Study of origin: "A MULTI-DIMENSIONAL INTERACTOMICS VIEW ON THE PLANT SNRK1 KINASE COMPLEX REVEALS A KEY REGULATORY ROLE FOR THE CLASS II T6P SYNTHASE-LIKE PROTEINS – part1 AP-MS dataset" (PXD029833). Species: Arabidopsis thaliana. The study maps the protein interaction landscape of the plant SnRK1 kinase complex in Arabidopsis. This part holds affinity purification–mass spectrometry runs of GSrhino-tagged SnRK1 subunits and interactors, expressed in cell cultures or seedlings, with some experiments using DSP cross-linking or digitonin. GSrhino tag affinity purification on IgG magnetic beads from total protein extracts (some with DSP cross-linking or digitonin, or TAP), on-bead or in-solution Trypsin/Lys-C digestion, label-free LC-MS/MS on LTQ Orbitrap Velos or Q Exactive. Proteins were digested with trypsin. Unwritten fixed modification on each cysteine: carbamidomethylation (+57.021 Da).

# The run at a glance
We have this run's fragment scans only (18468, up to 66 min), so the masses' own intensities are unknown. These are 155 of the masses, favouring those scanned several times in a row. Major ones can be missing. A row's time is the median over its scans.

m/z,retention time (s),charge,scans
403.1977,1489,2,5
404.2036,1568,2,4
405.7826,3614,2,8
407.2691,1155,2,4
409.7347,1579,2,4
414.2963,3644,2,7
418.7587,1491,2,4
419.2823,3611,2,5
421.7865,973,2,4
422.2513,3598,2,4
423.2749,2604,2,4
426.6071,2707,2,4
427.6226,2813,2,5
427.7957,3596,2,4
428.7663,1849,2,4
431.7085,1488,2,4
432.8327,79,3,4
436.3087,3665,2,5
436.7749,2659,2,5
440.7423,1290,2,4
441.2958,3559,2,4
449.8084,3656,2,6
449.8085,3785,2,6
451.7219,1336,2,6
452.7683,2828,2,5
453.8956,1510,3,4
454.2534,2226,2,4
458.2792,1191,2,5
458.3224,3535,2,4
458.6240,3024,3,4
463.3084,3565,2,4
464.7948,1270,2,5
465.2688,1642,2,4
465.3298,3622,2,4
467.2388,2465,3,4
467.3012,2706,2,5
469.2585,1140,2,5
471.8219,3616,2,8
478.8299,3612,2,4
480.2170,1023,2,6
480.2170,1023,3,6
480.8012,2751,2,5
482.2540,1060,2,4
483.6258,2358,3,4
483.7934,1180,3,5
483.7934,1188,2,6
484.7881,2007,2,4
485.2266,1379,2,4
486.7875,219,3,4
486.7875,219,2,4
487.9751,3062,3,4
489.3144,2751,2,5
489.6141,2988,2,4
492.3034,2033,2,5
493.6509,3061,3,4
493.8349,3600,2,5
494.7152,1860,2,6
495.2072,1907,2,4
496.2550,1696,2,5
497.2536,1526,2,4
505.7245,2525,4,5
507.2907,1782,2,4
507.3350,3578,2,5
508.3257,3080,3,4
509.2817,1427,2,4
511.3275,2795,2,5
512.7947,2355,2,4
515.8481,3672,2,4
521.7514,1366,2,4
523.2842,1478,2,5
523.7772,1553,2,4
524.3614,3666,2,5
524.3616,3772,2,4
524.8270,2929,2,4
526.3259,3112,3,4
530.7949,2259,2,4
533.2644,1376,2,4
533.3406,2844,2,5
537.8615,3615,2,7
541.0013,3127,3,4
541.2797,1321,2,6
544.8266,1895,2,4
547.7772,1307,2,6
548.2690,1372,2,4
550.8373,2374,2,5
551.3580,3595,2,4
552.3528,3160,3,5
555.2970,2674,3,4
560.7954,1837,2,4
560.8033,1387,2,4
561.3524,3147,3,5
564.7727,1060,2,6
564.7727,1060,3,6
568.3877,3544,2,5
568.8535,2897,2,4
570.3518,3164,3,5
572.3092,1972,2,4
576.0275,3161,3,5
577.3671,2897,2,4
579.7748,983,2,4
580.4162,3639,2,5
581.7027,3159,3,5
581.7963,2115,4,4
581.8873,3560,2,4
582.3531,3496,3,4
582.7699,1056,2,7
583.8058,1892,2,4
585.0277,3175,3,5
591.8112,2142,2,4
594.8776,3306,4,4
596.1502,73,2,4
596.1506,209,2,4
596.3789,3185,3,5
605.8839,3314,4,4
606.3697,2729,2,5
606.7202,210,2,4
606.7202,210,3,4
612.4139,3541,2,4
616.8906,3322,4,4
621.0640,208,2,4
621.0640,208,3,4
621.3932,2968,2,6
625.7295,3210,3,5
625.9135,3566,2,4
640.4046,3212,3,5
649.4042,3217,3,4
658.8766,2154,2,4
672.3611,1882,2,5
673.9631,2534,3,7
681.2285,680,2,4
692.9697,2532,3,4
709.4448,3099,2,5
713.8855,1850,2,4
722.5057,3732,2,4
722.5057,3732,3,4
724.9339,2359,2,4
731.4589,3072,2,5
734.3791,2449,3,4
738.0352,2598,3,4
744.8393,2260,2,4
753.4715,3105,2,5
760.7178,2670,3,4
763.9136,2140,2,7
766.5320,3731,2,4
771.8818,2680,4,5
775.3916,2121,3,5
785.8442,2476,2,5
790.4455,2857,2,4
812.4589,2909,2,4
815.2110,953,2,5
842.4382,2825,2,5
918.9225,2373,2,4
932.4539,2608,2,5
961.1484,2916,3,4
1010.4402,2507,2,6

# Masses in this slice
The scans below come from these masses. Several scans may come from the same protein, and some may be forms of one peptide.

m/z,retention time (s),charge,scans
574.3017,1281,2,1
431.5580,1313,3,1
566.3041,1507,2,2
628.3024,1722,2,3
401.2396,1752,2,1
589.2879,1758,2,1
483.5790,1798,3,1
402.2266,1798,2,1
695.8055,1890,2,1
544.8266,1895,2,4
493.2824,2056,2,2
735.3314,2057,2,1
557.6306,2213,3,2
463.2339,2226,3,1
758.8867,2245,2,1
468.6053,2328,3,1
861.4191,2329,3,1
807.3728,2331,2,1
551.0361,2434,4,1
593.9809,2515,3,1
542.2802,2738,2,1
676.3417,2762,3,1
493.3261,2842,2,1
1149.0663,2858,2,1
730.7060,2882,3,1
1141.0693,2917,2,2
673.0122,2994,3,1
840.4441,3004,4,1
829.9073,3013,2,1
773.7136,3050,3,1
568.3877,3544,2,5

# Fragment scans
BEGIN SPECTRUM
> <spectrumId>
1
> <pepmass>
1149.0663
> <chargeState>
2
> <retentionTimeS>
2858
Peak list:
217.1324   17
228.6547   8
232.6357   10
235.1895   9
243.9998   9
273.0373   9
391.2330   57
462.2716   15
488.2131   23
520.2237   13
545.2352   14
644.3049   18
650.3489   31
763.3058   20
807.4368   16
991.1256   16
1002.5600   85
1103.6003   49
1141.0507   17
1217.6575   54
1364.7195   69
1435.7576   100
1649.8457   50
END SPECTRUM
Identified fragments: 391.2330 is y3, 462.2716 is y4, 650.3489 is y6, 1002.5600 is y10, 1103.6003 is y11, 1217.6575 is y12, 1364.7195 is y13, 1435.7576 is y14, 1649.8457 is y16, 520.2237 is b5, 763.3058 is b7, 488.2131 is internal PFQD
What it could be:
* M[+15.9949]AGPFQDVAFNTPVGVTSAPFK, probability 98%

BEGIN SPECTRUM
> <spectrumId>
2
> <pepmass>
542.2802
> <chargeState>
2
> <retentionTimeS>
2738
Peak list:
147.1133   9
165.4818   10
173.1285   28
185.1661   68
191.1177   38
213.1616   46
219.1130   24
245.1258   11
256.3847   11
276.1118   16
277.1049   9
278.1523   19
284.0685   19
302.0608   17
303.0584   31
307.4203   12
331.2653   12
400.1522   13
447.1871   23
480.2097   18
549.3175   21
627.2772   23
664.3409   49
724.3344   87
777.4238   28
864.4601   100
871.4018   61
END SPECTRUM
Identified fragments: 147.1133 is y1, 278.1523 is y2, 480.2097 is y4, 627.2772 is y5, 724.3344 is y6, 871.4018 is y7, 213.1616 is b2, 185.1661 is a2, 447.1871 is internal PFSD
What it could be:
* VLFPFSDMK, probability 99%

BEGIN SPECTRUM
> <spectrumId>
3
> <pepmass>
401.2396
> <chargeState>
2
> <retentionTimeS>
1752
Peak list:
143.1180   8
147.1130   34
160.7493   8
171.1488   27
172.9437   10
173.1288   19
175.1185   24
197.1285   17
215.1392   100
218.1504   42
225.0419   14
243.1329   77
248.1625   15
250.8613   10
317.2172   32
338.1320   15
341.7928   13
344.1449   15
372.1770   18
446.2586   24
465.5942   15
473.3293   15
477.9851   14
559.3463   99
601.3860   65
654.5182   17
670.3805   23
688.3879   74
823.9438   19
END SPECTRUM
Identified fragments: 147.1130 is y1, 218.1504 is y2, 317.2172 is y3, 446.2586 is y4, 559.3463 is y5, 688.3879 is y6, 243.1329 is b2, 670.3805 is y6-H2O, 215.1392 is a2, 372.1770 is internal EIE
What it could be:
* LEIEVAK, probability 99%

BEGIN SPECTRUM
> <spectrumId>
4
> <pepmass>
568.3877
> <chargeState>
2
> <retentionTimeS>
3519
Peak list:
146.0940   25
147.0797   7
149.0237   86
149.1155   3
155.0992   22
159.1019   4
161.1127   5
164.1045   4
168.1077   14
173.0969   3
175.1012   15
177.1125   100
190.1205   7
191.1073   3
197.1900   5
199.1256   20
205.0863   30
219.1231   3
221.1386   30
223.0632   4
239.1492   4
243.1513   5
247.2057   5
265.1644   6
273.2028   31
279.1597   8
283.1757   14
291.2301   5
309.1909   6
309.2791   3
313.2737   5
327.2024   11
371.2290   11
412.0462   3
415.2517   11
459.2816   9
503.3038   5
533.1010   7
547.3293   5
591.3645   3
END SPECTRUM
Identified fragments: -
What it could be: no peptide assigned

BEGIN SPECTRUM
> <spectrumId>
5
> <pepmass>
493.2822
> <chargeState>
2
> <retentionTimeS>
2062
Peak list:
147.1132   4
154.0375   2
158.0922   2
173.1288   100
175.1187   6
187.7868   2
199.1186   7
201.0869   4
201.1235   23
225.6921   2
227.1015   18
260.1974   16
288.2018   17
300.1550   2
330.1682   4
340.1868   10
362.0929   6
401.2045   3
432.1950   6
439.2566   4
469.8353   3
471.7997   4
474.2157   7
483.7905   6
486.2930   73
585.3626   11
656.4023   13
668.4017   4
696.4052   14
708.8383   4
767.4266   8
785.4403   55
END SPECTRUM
Identified fragments: 147.1132 is y1, 260.1974 is y2, 486.2930 is y4, 585.3626 is y5, 656.4023 is y6, 785.4403 is y7, 201.1235 is b2, 330.1682 is b3, 401.2045 is b4, 767.4266 is y7-H2O, 173.1288 is a2, 201.0869 is internal EA, 227.1015 is internal PE, 300.1550 is internal EAV, 340.1868 is internal PEL, 439.2566 is internal VPEL
What it could be:
* SIEAVPELK, probability 99%

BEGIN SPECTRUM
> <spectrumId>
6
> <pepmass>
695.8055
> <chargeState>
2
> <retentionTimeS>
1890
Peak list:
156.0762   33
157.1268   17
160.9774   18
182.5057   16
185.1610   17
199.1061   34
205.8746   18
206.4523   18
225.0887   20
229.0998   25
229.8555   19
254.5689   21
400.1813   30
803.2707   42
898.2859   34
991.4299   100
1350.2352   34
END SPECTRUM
Identified fragments: 156.0762 is y1, 991.4299 is y9, 199.1061 is b2, 400.1813 is b4
What it could be:
* TPSNPMGSTTFNH, probability 90%

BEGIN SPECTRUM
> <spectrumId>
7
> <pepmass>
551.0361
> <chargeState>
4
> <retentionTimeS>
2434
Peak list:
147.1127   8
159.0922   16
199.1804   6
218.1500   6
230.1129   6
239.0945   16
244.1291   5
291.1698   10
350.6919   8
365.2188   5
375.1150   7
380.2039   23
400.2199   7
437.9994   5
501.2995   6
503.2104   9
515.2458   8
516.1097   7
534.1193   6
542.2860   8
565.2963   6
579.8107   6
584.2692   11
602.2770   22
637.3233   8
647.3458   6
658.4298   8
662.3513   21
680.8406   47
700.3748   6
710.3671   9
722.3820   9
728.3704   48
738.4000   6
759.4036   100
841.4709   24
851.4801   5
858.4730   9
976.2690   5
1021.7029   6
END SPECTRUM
Identified fragments: 147.1127 is y1, 218.1500 is y2, 365.2188 is y3, 565.2963 is y5, 662.3513 is y6, 759.4036 is y7, 380.2039 is y7²⁺, 858.4730 is y8, 579.8107 is y11²⁺, 637.3233 is y12²⁺, 680.8406 is y13²⁺, 542.2860 is b5, 728.3704 is b6, 710.3671 is b6-H2O, 700.3748 is a6, 244.1291 is internal DK, 375.1150 is internal SN[+0.9840]GD, 400.2199 is internal GDKV, 159.0922 is Imm-W
What it could be:
* KLQDGWLSN[+0.9840]GDKVPPAEFAK, probability 90%

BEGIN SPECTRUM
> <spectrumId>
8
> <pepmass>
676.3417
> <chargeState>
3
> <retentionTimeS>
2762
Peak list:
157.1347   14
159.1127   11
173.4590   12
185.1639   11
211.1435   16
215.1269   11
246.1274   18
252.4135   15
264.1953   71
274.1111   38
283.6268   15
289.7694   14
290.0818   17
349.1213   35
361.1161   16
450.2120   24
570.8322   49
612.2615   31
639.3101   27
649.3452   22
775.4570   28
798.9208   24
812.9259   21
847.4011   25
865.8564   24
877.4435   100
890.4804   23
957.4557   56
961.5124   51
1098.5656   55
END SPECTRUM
Identified fragments: 450.2120 is y4, 775.4570 is y7, 890.4804 is y8, 961.5124 is y9, 1098.5656 is y10, 812.9259 is y15²⁺, 877.4435 is y16²⁺, 957.4557 is y17²⁺, 246.1274 is a2, 290.0818 is internal CE, 361.1161 is internal CEA
What it could be:
* ICEAVENLHADLLVMGSR, probability 90%

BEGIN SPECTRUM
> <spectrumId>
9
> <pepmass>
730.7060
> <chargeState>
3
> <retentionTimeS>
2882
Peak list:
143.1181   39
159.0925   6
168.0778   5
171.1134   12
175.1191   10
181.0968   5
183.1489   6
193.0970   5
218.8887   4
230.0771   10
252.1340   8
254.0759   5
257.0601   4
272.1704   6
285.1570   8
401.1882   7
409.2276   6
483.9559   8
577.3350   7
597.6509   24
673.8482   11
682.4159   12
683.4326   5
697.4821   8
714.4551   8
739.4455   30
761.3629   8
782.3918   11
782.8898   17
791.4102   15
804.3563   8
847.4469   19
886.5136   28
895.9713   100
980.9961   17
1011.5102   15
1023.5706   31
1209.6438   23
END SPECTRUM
Identified fragments: 175.1191 is y1, 682.4159 is y6, 739.4455 is y7, 886.5136 is y8, 1023.5706 is y9, 1209.6438 is y10, 847.4469 is y14²⁺, 895.9713 is y15²⁺, 171.1134 is b2, 285.1570 is b3, 782.3918 is y13-NH3²⁺, 143.1181 is a2, 230.0771 is internal ND, 159.0925 is Imm-W, 782.8898 is y13-NH3²⁺ iso1
What it could be:
* GINDPLQNEWHFGPSPLIR, probability 99%

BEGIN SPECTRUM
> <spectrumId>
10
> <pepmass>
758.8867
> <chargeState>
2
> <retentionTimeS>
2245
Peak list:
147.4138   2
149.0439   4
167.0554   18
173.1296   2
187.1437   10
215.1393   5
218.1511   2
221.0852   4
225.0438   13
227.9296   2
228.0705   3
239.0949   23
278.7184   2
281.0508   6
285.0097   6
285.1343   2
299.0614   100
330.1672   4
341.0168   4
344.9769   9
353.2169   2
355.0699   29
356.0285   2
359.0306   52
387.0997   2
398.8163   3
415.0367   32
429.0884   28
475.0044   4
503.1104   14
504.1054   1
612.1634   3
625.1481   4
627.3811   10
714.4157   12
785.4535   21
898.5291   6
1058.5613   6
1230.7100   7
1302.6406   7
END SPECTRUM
Identified fragments: 218.1511 is y2, 627.3811 is y6, 714.4157 is y7, 785.4535 is y8, 898.5291 is y9, 1058.5613 is y10, 1302.6406 is y12, 215.1393 is b2, 330.1672 is b3, 187.1437 is a2
What it could be:
* TLDECIASPAQLAK, probability 99%

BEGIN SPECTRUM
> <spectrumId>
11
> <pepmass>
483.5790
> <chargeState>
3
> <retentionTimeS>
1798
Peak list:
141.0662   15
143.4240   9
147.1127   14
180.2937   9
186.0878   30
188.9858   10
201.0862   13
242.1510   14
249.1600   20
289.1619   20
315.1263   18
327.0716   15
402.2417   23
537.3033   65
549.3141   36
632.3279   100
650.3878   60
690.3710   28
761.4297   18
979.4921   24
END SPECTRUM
Identified fragments: 289.1619 is y2, 402.2417 is y3, 549.3141 is y4, 979.4921 is y8, 632.3279 is y11²⁺, 186.0878 is b2
What it could be:
* GQAGREDSVFLNR, probability 90%

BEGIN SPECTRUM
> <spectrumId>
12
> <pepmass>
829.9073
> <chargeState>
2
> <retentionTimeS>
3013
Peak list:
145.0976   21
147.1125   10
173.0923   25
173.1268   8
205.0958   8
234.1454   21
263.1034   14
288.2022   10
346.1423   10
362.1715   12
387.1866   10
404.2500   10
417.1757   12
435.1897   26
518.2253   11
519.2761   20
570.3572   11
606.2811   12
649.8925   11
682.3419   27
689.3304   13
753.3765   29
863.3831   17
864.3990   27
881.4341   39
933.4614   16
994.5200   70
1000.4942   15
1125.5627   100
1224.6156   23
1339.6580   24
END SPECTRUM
Identified fragments: 147.1125 is y1, 234.1454 is y2, 404.2500 is y4, 519.2761 is y5, 682.3419 is y6, 753.3765 is y7, 881.4341 is y8, 994.5200 is y9, 1125.5627 is y10, 1224.6156 is y11, 1339.6580 is y12, 173.0923 is b2, 435.1897 is b4, 864.3990 is y8-NH3, 417.1757 is b4-H2O, 145.0976 is a2, 263.1034 is internal FD, 346.1423 is internal DVM, 362.1715 is internal FDV
What it could be:
* TAFDVMLQAYDAVSK, probability 99%

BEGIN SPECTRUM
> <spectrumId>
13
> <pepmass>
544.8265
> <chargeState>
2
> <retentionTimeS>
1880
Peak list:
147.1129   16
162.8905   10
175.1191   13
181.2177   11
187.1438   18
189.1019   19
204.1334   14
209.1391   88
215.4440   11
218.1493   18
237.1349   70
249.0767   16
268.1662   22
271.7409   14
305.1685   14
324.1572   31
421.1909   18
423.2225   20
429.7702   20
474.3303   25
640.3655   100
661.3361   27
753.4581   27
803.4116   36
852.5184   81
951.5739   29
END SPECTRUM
Identified fragments: 147.1129 is y1, 218.1493 is y2, 640.3655 is y6, 753.4581 is y7, 852.5184 is y8, 237.1349 is b2, 209.1391 is a2, 324.1572 is internal PPE, 423.2225 is internal PPEV
What it could be:
* HVVLPPEVAK, probability 99%

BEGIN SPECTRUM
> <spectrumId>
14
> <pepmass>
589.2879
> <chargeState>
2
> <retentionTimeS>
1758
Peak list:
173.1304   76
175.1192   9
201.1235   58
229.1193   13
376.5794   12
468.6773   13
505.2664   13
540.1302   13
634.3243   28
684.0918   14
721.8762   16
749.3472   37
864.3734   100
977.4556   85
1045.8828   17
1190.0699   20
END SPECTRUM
Identified fragments: 175.1192 is y1, 505.2664 is y5, 634.3243 is y6, 749.3472 is y7, 864.3734 is y8, 977.4556 is y9, 201.1235 is b2, 173.1304 is a2, 229.1193 is internal LD
What it could be:
* SLLDDEAASTR, probability 99%

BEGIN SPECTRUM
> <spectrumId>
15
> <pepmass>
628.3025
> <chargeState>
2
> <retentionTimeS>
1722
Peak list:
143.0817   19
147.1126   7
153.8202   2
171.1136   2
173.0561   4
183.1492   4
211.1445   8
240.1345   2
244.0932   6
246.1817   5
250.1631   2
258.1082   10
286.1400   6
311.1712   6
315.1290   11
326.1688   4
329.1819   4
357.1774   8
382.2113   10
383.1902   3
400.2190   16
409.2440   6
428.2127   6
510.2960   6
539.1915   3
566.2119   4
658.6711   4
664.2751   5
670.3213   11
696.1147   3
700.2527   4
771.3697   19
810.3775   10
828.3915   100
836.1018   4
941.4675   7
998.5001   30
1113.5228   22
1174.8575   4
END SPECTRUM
Identified fragments: 147.1126 is y1, 246.1817 is y2, 409.2440 is y3, 510.2960 is y4, 670.3213 is y5, 771.3697 is y6, 828.3915 is y7, 941.4675 is y8, 998.5001 is y9, 1113.5228 is y10, 143.0817 is b2, 258.1082 is b3, 315.1290 is b4, 428.2127 is b5, 810.3775 is y7-H2O, 400.2190 is a5, 171.1136 is internal GL, 173.0561 is internal DG, 244.0932 is internal ADG, 286.1400 is internal DGL, 329.1819 is internal GLGT, 357.1774 is internal ADGL
What it could be:
* AADGLGTCTYVK, probability 99%

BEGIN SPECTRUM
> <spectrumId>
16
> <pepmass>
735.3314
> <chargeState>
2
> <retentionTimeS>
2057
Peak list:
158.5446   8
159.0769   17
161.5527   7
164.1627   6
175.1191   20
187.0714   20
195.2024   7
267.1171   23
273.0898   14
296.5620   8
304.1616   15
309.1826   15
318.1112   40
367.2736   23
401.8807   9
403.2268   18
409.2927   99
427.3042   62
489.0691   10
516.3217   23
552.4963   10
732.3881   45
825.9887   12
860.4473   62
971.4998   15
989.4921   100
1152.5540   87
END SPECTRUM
Identified fragments: 175.1191 is y1, 304.1616 is y2, 403.2268 is y3, 732.3881 is y6, 860.4473 is y7, 989.4921 is y8, 1152.5540 is y9, 187.0714 is b2, 318.1112 is b3, 159.0769 is a2
What it could be:
* DAMYEQSELVER, probability 99%

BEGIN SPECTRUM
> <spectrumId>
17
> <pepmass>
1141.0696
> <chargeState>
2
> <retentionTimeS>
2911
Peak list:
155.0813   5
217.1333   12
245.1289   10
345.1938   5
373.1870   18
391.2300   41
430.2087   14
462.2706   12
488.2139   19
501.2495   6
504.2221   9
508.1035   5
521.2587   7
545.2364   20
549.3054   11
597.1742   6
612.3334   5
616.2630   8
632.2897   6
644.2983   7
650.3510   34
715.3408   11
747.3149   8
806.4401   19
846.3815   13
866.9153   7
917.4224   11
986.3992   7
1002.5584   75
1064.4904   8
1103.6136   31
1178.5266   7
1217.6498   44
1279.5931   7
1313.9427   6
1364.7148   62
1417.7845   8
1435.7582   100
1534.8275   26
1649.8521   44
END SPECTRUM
Against scan 1, this peptide measures about 15.99 Da lighter. Shared peaks include that scan's y4, y6, y10, y11, y12, y13, y14 and y16. Moved by the same mass: scan 1's b5 to 504.2221, b7 to 747.3149.
Identified fragments: 391.2300 is y3, 462.2706 is y4, 549.3054 is y5, 650.3510 is y6, 806.4401 is y8, 1002.5584 is y10, 1103.6136 is y11, 1217.6498 is y12, 1364.7148 is y13, 1435.7582 is y14, 1534.8275 is y15, 1649.8521 is y16, 504.2221 is b5, 632.2897 is b6, 747.3149 is b7, 846.3815 is b8, 917.4224 is b9, 1064.4904 is b10, 1178.5266 is b11, 1279.5931 is b12, 155.0813 is internal GP, 217.1333 is internal PF-CO, 245.1289 is internal PF, 373.1870 is internal PFQ, 430.2087 is internal GPFQ, 488.2139 is internal PFQD
What it could be:
* MAGPFQDVAFNTPVGVTSAPFK, probability 99%

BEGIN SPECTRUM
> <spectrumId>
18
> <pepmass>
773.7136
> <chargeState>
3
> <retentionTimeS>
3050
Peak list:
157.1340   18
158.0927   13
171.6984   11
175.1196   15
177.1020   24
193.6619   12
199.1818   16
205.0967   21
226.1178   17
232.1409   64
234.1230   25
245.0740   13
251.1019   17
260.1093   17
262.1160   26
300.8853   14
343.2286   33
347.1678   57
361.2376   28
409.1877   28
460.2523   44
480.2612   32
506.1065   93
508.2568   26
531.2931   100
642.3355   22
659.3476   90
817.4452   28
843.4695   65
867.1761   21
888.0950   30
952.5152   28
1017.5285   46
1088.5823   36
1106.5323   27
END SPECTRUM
Identified fragments: 175.1196 is y1, 232.1409 is y2, 347.1678 is y3, 460.2523 is y4, 531.2931 is y5, 659.3476 is y6, 843.4695 is y8, 1017.5285 is y10, 205.0967 is b2, 262.1160 is b3, 409.1877 is b4, 508.2568 is b5, 158.0927 is y1-NH3, 177.1020 is a2, 234.1230 is a3, 480.2612 is a5
What it could be:
* GFGFVTFTSSEAASSAIQALDGR, probability 99%

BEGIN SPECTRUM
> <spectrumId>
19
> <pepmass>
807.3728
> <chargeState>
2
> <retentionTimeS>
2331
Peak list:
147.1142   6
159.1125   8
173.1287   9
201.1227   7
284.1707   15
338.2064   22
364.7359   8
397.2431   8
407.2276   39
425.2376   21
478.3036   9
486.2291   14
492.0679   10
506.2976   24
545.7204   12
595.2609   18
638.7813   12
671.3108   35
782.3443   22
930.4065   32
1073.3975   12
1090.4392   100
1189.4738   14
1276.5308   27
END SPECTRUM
Identified fragments: 147.1142 is y1, 284.1707 is y2, 486.2291 is y4, 671.3108 is y6, 930.4065 is y8, 1090.4392 is y9, 545.7204 is y9²⁺, 595.2609 is y10²⁺, 1276.5308 is y11, 638.7813 is y11²⁺, 338.2064 is b3, 425.2376 is b4, 782.3443 is y7-NH3, 1073.3975 is y9-NH3, 407.2276 is b4-H2O, 506.2976 is b5-H2O, 397.2431 is a4, 173.1287 is internal LS-CO, 201.1227 is internal LS
What it could be:
* [-17.0265]-QLLSVCMQGQSDHK, probability 99%

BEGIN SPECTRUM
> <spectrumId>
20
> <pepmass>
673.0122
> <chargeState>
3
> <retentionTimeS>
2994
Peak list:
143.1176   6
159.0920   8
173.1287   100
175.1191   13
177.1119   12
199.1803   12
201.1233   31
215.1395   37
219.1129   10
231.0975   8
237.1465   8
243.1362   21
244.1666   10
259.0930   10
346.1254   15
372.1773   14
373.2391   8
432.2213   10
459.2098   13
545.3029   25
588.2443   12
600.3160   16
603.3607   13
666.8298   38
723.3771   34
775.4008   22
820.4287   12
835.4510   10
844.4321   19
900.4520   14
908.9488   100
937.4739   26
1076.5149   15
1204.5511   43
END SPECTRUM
Identified fragments: 175.1191 is y1, 432.2213 is y3, 545.3029 is y4, 775.4008 is y6, 1204.5511 is y9, 666.8298 is y10²⁺, 723.3771 is y11²⁺, 844.4321 is y13²⁺, 908.9488 is y14²⁺, 201.1233 is b2, 459.2098 is b4, 900.4520 is y14-NH3²⁺, 173.1287 is a2, 215.1395 is internal EI-CO, 231.0975 is internal TE, 243.1362 is internal EI, 259.0930 is internal EE, 372.1773 is internal EEI, 159.0920 is Imm-W
What it could be:
* TVEEIIKEWNTELQER, probability 99%

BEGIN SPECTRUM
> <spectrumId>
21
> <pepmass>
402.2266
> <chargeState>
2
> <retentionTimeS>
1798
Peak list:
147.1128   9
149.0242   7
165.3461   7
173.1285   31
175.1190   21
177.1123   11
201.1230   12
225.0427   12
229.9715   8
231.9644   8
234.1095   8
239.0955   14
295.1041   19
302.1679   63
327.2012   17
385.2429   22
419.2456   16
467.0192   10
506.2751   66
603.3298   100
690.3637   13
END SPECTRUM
Identified fragments: 175.1190 is y1, 419.2456 is y3, 506.2751 is y4, 603.3298 is y5, 302.1679 is y5²⁺, 690.3637 is y6, 201.1230 is b2, 173.1285 is a2
What it could be:
* LSPSMLR, probability 98%

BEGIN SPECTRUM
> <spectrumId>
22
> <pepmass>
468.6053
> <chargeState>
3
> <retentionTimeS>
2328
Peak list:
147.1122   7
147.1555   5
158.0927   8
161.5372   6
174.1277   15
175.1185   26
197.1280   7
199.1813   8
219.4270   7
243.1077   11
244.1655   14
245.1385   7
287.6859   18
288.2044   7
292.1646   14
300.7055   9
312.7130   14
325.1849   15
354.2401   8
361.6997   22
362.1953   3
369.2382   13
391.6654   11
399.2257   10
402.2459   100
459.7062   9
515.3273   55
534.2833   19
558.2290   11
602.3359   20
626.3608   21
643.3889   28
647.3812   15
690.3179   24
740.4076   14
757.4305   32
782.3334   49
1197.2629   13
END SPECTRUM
Identified fragments: 175.1185 is y1, 288.2044 is y2, 402.2459 is y3, 515.3273 is y4, 643.3889 is y5, 757.4305 is y6, 292.1646 is b2, 647.3812 is b5, 158.0927 is y1-NH3, 626.3608 is y5-NH3, 740.4076 is y6-NH3, 243.1077 is internal NQ
What it could be:
* YKELINQLNIR, probability 99%

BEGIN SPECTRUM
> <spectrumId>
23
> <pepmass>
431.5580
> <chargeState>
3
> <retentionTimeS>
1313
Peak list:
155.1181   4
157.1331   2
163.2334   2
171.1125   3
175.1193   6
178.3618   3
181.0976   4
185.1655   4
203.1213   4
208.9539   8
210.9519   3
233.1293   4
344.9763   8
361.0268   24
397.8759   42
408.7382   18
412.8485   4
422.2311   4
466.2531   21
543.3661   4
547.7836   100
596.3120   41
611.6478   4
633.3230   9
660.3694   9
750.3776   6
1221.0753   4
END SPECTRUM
Identified fragments: 175.1193 is y1, 660.3694 is y6, 408.7382 is y7²⁺, 466.2531 is y8²⁺, 547.7836 is y9²⁺, 596.3120 is y10²⁺, 397.8759 is y10³⁺, 181.0976 is b2-H2O, 171.1125 is a2
What it could be:
* TPYDRPTTSVR, probability 99%

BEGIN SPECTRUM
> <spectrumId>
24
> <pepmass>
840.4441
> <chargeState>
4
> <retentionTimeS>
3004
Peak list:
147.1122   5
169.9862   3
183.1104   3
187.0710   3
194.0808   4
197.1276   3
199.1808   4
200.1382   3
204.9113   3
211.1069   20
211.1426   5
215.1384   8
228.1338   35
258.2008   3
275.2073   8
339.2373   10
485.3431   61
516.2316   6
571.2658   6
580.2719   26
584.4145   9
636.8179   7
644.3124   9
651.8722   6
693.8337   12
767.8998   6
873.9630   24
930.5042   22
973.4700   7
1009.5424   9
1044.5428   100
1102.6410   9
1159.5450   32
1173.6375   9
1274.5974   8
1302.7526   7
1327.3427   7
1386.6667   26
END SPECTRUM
Identified fragments: 147.1122 is y1, 275.2073 is y2, 485.3431 is y4, 584.4145 is y5, 651.8722 is y11²⁺, 873.9630 is y15²⁺, 930.5042 is y16²⁺, 1044.5428 is y27³⁺, 228.1338 is b2, 1386.6667 is b12, 693.8337 is b12²⁺, 211.1069 is b2-NH3, 200.1382 is a2, 187.0710 is internal GE, 197.1276 is internal VP, 211.1426 is internal PL, 215.1384 is internal LT, 339.2373 is internal PLK, 644.3124 is internal PNRFE
What it could be:
* VQPNRFELDTGEILTLDDAELNQYVPLKK, probability 90%

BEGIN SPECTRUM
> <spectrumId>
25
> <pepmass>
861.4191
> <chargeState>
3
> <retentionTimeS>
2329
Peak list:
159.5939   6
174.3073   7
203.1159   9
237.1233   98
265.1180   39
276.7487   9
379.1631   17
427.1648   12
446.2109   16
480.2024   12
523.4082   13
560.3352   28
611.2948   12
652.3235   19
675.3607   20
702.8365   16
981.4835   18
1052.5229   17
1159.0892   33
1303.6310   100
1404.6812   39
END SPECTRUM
Identified fragments: 560.3352 is y5, 675.3607 is y6, 1303.6310 is y12, 652.3235 is y12²⁺, 1404.6812 is y13, 702.8365 is y13²⁺, 265.1180 is b2, 379.1631 is b3, 480.2024 is b4, 237.1233 is a2
What it could be:
* TYNTAADSLLQTPTVDSEN[+0.9840]GVKEK, probability 90%

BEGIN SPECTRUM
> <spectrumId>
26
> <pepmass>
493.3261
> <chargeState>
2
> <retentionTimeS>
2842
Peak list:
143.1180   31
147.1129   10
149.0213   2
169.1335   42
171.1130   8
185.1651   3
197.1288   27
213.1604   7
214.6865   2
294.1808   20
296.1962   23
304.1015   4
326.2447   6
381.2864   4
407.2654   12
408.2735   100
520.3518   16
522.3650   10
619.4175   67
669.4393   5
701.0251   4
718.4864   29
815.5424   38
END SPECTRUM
Identified fragments: 147.1129 is y1, 294.1808 is y2, 407.2654 is y3, 520.3518 is y4, 619.4175 is y5, 718.4864 is y6, 815.5424 is y7, 408.2735 is y7²⁺, 171.1130 is b2, 143.1180 is a2, 169.1335 is internal VP-CO, 185.1651 is internal VL-CO, 197.1288 is internal VP, 213.1604 is internal VL, 296.1962 is internal VPV, 326.2447 is internal VLL, 522.3650 is internal PVVLL
What it could be:
* AVPVVLLFK, probability 99%

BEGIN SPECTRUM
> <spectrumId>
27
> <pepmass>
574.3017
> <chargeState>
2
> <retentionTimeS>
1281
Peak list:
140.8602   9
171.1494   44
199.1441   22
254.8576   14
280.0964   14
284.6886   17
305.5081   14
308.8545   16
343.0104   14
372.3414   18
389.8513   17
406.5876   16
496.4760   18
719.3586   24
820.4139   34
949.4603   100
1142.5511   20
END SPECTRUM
Identified fragments: 719.3586 is y6, 820.4139 is y7, 949.4603 is y8, 199.1441 is b2, 171.1494 is a2
What it could be:
* VVETQSSLER, probability 80%
* something else, probability 20%

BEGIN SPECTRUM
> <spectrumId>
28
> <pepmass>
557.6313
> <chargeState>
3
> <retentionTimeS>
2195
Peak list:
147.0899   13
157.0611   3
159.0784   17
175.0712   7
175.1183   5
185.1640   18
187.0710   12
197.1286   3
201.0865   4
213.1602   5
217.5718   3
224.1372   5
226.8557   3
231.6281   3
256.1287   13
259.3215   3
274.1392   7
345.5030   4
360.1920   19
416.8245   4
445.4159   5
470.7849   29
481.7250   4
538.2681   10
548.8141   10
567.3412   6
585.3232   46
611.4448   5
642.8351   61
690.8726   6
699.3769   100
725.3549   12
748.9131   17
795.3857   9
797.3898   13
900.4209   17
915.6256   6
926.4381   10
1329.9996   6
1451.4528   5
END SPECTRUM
Identified fragments: 175.1183 is y1, 470.7849 is y9²⁺, 585.3232 is y11²⁺, 642.8351 is y12²⁺, 699.3769 is y13²⁺, 748.9131 is y14²⁺, 175.0712 is b2, 274.1392 is b3, 157.0611 is b2-H2O, 256.1287 is b3-H2O, 185.1640 is internal VL-CO, 197.1286 is internal PV, 213.1602 is internal VL
What it could be:
* SSVLDNDIGSVGPVRR, probability 90%

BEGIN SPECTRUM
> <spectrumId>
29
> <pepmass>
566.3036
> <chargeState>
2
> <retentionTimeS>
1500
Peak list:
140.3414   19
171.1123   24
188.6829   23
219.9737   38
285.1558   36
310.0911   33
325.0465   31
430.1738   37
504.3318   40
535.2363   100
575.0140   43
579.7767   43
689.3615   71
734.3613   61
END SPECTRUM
Identified fragments: 535.2363 is y4, 734.3613 is y6, 171.1123 is b2, 285.1558 is b3
What it could be:
* LGNLAKPCMK, probability 90%

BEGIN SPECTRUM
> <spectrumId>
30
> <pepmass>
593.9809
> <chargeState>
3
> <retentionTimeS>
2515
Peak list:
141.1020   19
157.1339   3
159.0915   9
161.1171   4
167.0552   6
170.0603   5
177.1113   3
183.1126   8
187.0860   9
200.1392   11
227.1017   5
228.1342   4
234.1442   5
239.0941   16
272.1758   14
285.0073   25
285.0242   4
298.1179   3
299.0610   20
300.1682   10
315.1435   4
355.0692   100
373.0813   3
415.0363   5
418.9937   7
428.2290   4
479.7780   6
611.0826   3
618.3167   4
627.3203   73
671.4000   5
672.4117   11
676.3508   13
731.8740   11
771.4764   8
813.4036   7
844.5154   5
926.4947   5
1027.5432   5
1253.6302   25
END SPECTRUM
Identified fragments: 234.1442 is y2, 676.3508 is y6, 813.4036 is y7, 926.4947 is y8, 1027.5432 is y9, 1253.6302 is y11, 627.3203 is y11²⁺, 300.1682 is b2, 428.2290 is b3, 618.3167 is y11-H2O²⁺, 731.8740 is y13-H2O²⁺, 272.1758 is a2, 159.0915 is Imm-W
What it could be:
* LWQVPETLHEEALSK, probability 98%

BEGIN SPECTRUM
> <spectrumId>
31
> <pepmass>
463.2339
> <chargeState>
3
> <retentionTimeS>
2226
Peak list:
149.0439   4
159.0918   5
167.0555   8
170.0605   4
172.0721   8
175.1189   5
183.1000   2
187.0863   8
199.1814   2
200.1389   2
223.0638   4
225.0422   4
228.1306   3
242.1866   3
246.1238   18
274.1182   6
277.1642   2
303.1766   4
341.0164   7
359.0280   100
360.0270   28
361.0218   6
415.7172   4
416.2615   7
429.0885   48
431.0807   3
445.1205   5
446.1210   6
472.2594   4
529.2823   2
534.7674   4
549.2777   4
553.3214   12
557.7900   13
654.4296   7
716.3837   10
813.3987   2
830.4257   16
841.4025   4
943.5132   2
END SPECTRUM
Identified fragments: 175.1189 is y1, 303.1766 is y2, 416.2615 is y3, 553.3214 is y4, 277.1642 is y4²⁺, 716.3837 is y5, 830.4257 is y6, 415.7172 is y6²⁺, 943.5132 is y7, 472.2594 is y7²⁺, 529.2823 is y8²⁺, 557.7900 is y9²⁺, 274.1182 is b2, 813.3987 is y6-NH3, 549.2777 is y9-NH3²⁺, 246.1238 is a2, 159.0918 is Imm-W
What it could be:
* SWGNINYHLQR, probability 99%

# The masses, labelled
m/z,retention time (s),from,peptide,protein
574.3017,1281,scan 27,VVETQSSLER (uncertain),"NUP62, if the peptide is right"
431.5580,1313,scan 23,TPYDRPTTSVR,NUP1
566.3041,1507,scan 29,LGNLAKPCMK,hypothetical protein (A0A7G2DYW4)
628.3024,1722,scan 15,AADGLGTCTYVK,Peptidyl-prolyl cis-trans isomerase (A0A178WE75)
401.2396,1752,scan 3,LEIEVAK,NUP62
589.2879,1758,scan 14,SLLDDEAASTR,NUP62
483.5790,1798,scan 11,GQAGREDSVFLNR,NUP1
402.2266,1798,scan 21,LSPSMLR,NUP1
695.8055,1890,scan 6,TPSNPMGSTTFNH,TAF12
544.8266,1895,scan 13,HVVLPPEVAK,CKS2 (or a close relative)
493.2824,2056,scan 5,SIEAVPELK,RPL6A
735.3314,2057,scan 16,DAMYEQSELVER,NUP62
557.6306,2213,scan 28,SSVLDNDIGSVGPVRR,NUP1
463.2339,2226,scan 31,SWGNINYHLQR,hypothetical protein (A0A7G2DYW4)
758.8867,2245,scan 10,TLDECIASPAQLAK,NUP1
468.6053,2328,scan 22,YKELINQLNIR,rps15
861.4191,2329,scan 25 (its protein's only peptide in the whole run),TYNTAADSLLQTPTVDSEN[+0.9840]GVKEK,NOP5-1 (rests on one peptide)
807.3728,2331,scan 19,[-17.0265]-QLLSVCMQGQSDHK,hypothetical protein (A0A7G2DYW4)
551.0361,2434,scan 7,KLQDGWLSN[+0.9840]GDKVPPAEFAK,Peptidyl-prolyl cis-trans isomerase (A0A178WE75)
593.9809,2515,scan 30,LWQVPETLHEEALSK,FQR1
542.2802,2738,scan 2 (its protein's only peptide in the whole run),VLFPFSDMK,DOF3.7 (rests on one peptide)
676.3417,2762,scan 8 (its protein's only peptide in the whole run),ICEAVENLHADLLVMGSR,F21M12.12 (rests on one peptide)
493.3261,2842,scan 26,AVPVVLLFK,GAT1
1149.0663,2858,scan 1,M[+15.9949]AGPFQDVAFNTPVGVTSAPFK,Peptidyl-prolyl cis-trans isomerase (A0A178WE75)
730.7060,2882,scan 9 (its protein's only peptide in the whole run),GINDPLQNEWHFGPSPLIR,DJC72 (rests on one peptide)
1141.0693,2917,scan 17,MAGPFQDVAFNTPVGVTSAPFK,Peptidyl-prolyl cis-trans isomerase (A0A178WE75)
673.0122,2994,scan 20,TVEEIIKEWNTELQER,NUP62
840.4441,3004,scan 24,VQPNRFELDTGEILTLDDAELNQYVPLKK,KRR1 family protein (F4J5D3)
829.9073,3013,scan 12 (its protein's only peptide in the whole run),TAFDVMLQAYDAVSK,C7A10.940 (rests on one peptide)
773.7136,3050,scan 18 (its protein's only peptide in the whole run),GFGFVTFTSSEAASSAIQALDGR,RBG3 (rests on one peptide)
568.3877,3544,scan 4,not assigned,-

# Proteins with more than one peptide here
- Scans 1, 7, 15 and 17: 3 peptides of Peptidyl-prolyl cis-trans isomerase (At1g26550, A0A178WE75). These scans cover residues 33-44, 62-81 and 106-127 of its 142 residues.
- Scans 3, 14, 16 and 20: 4 peptides of Nuclear pore complex protein NUP62 (NUP62, Q8L7F7). These scans cover residues 542-557, 585-591 and 634-656 of its 739 residues. Scan 27 may belong here too.
- Scans 10, 11, 21, 23 and 28: 5 peptides of Nuclear pore complex protein NUP1 (NUP1, Q9CAF4). These scans cover residues 34-44, 222-235, 254-266, 351-366 and 445-451 of its 1309 residues.
- Scans 19, 29 and 31: 3 peptides of hypothetical protein (AT9943_LOCUS3255, A0A7G2DYW4). These scans cover residues 224-233, 257-270 and 273-283 of its 289 residues.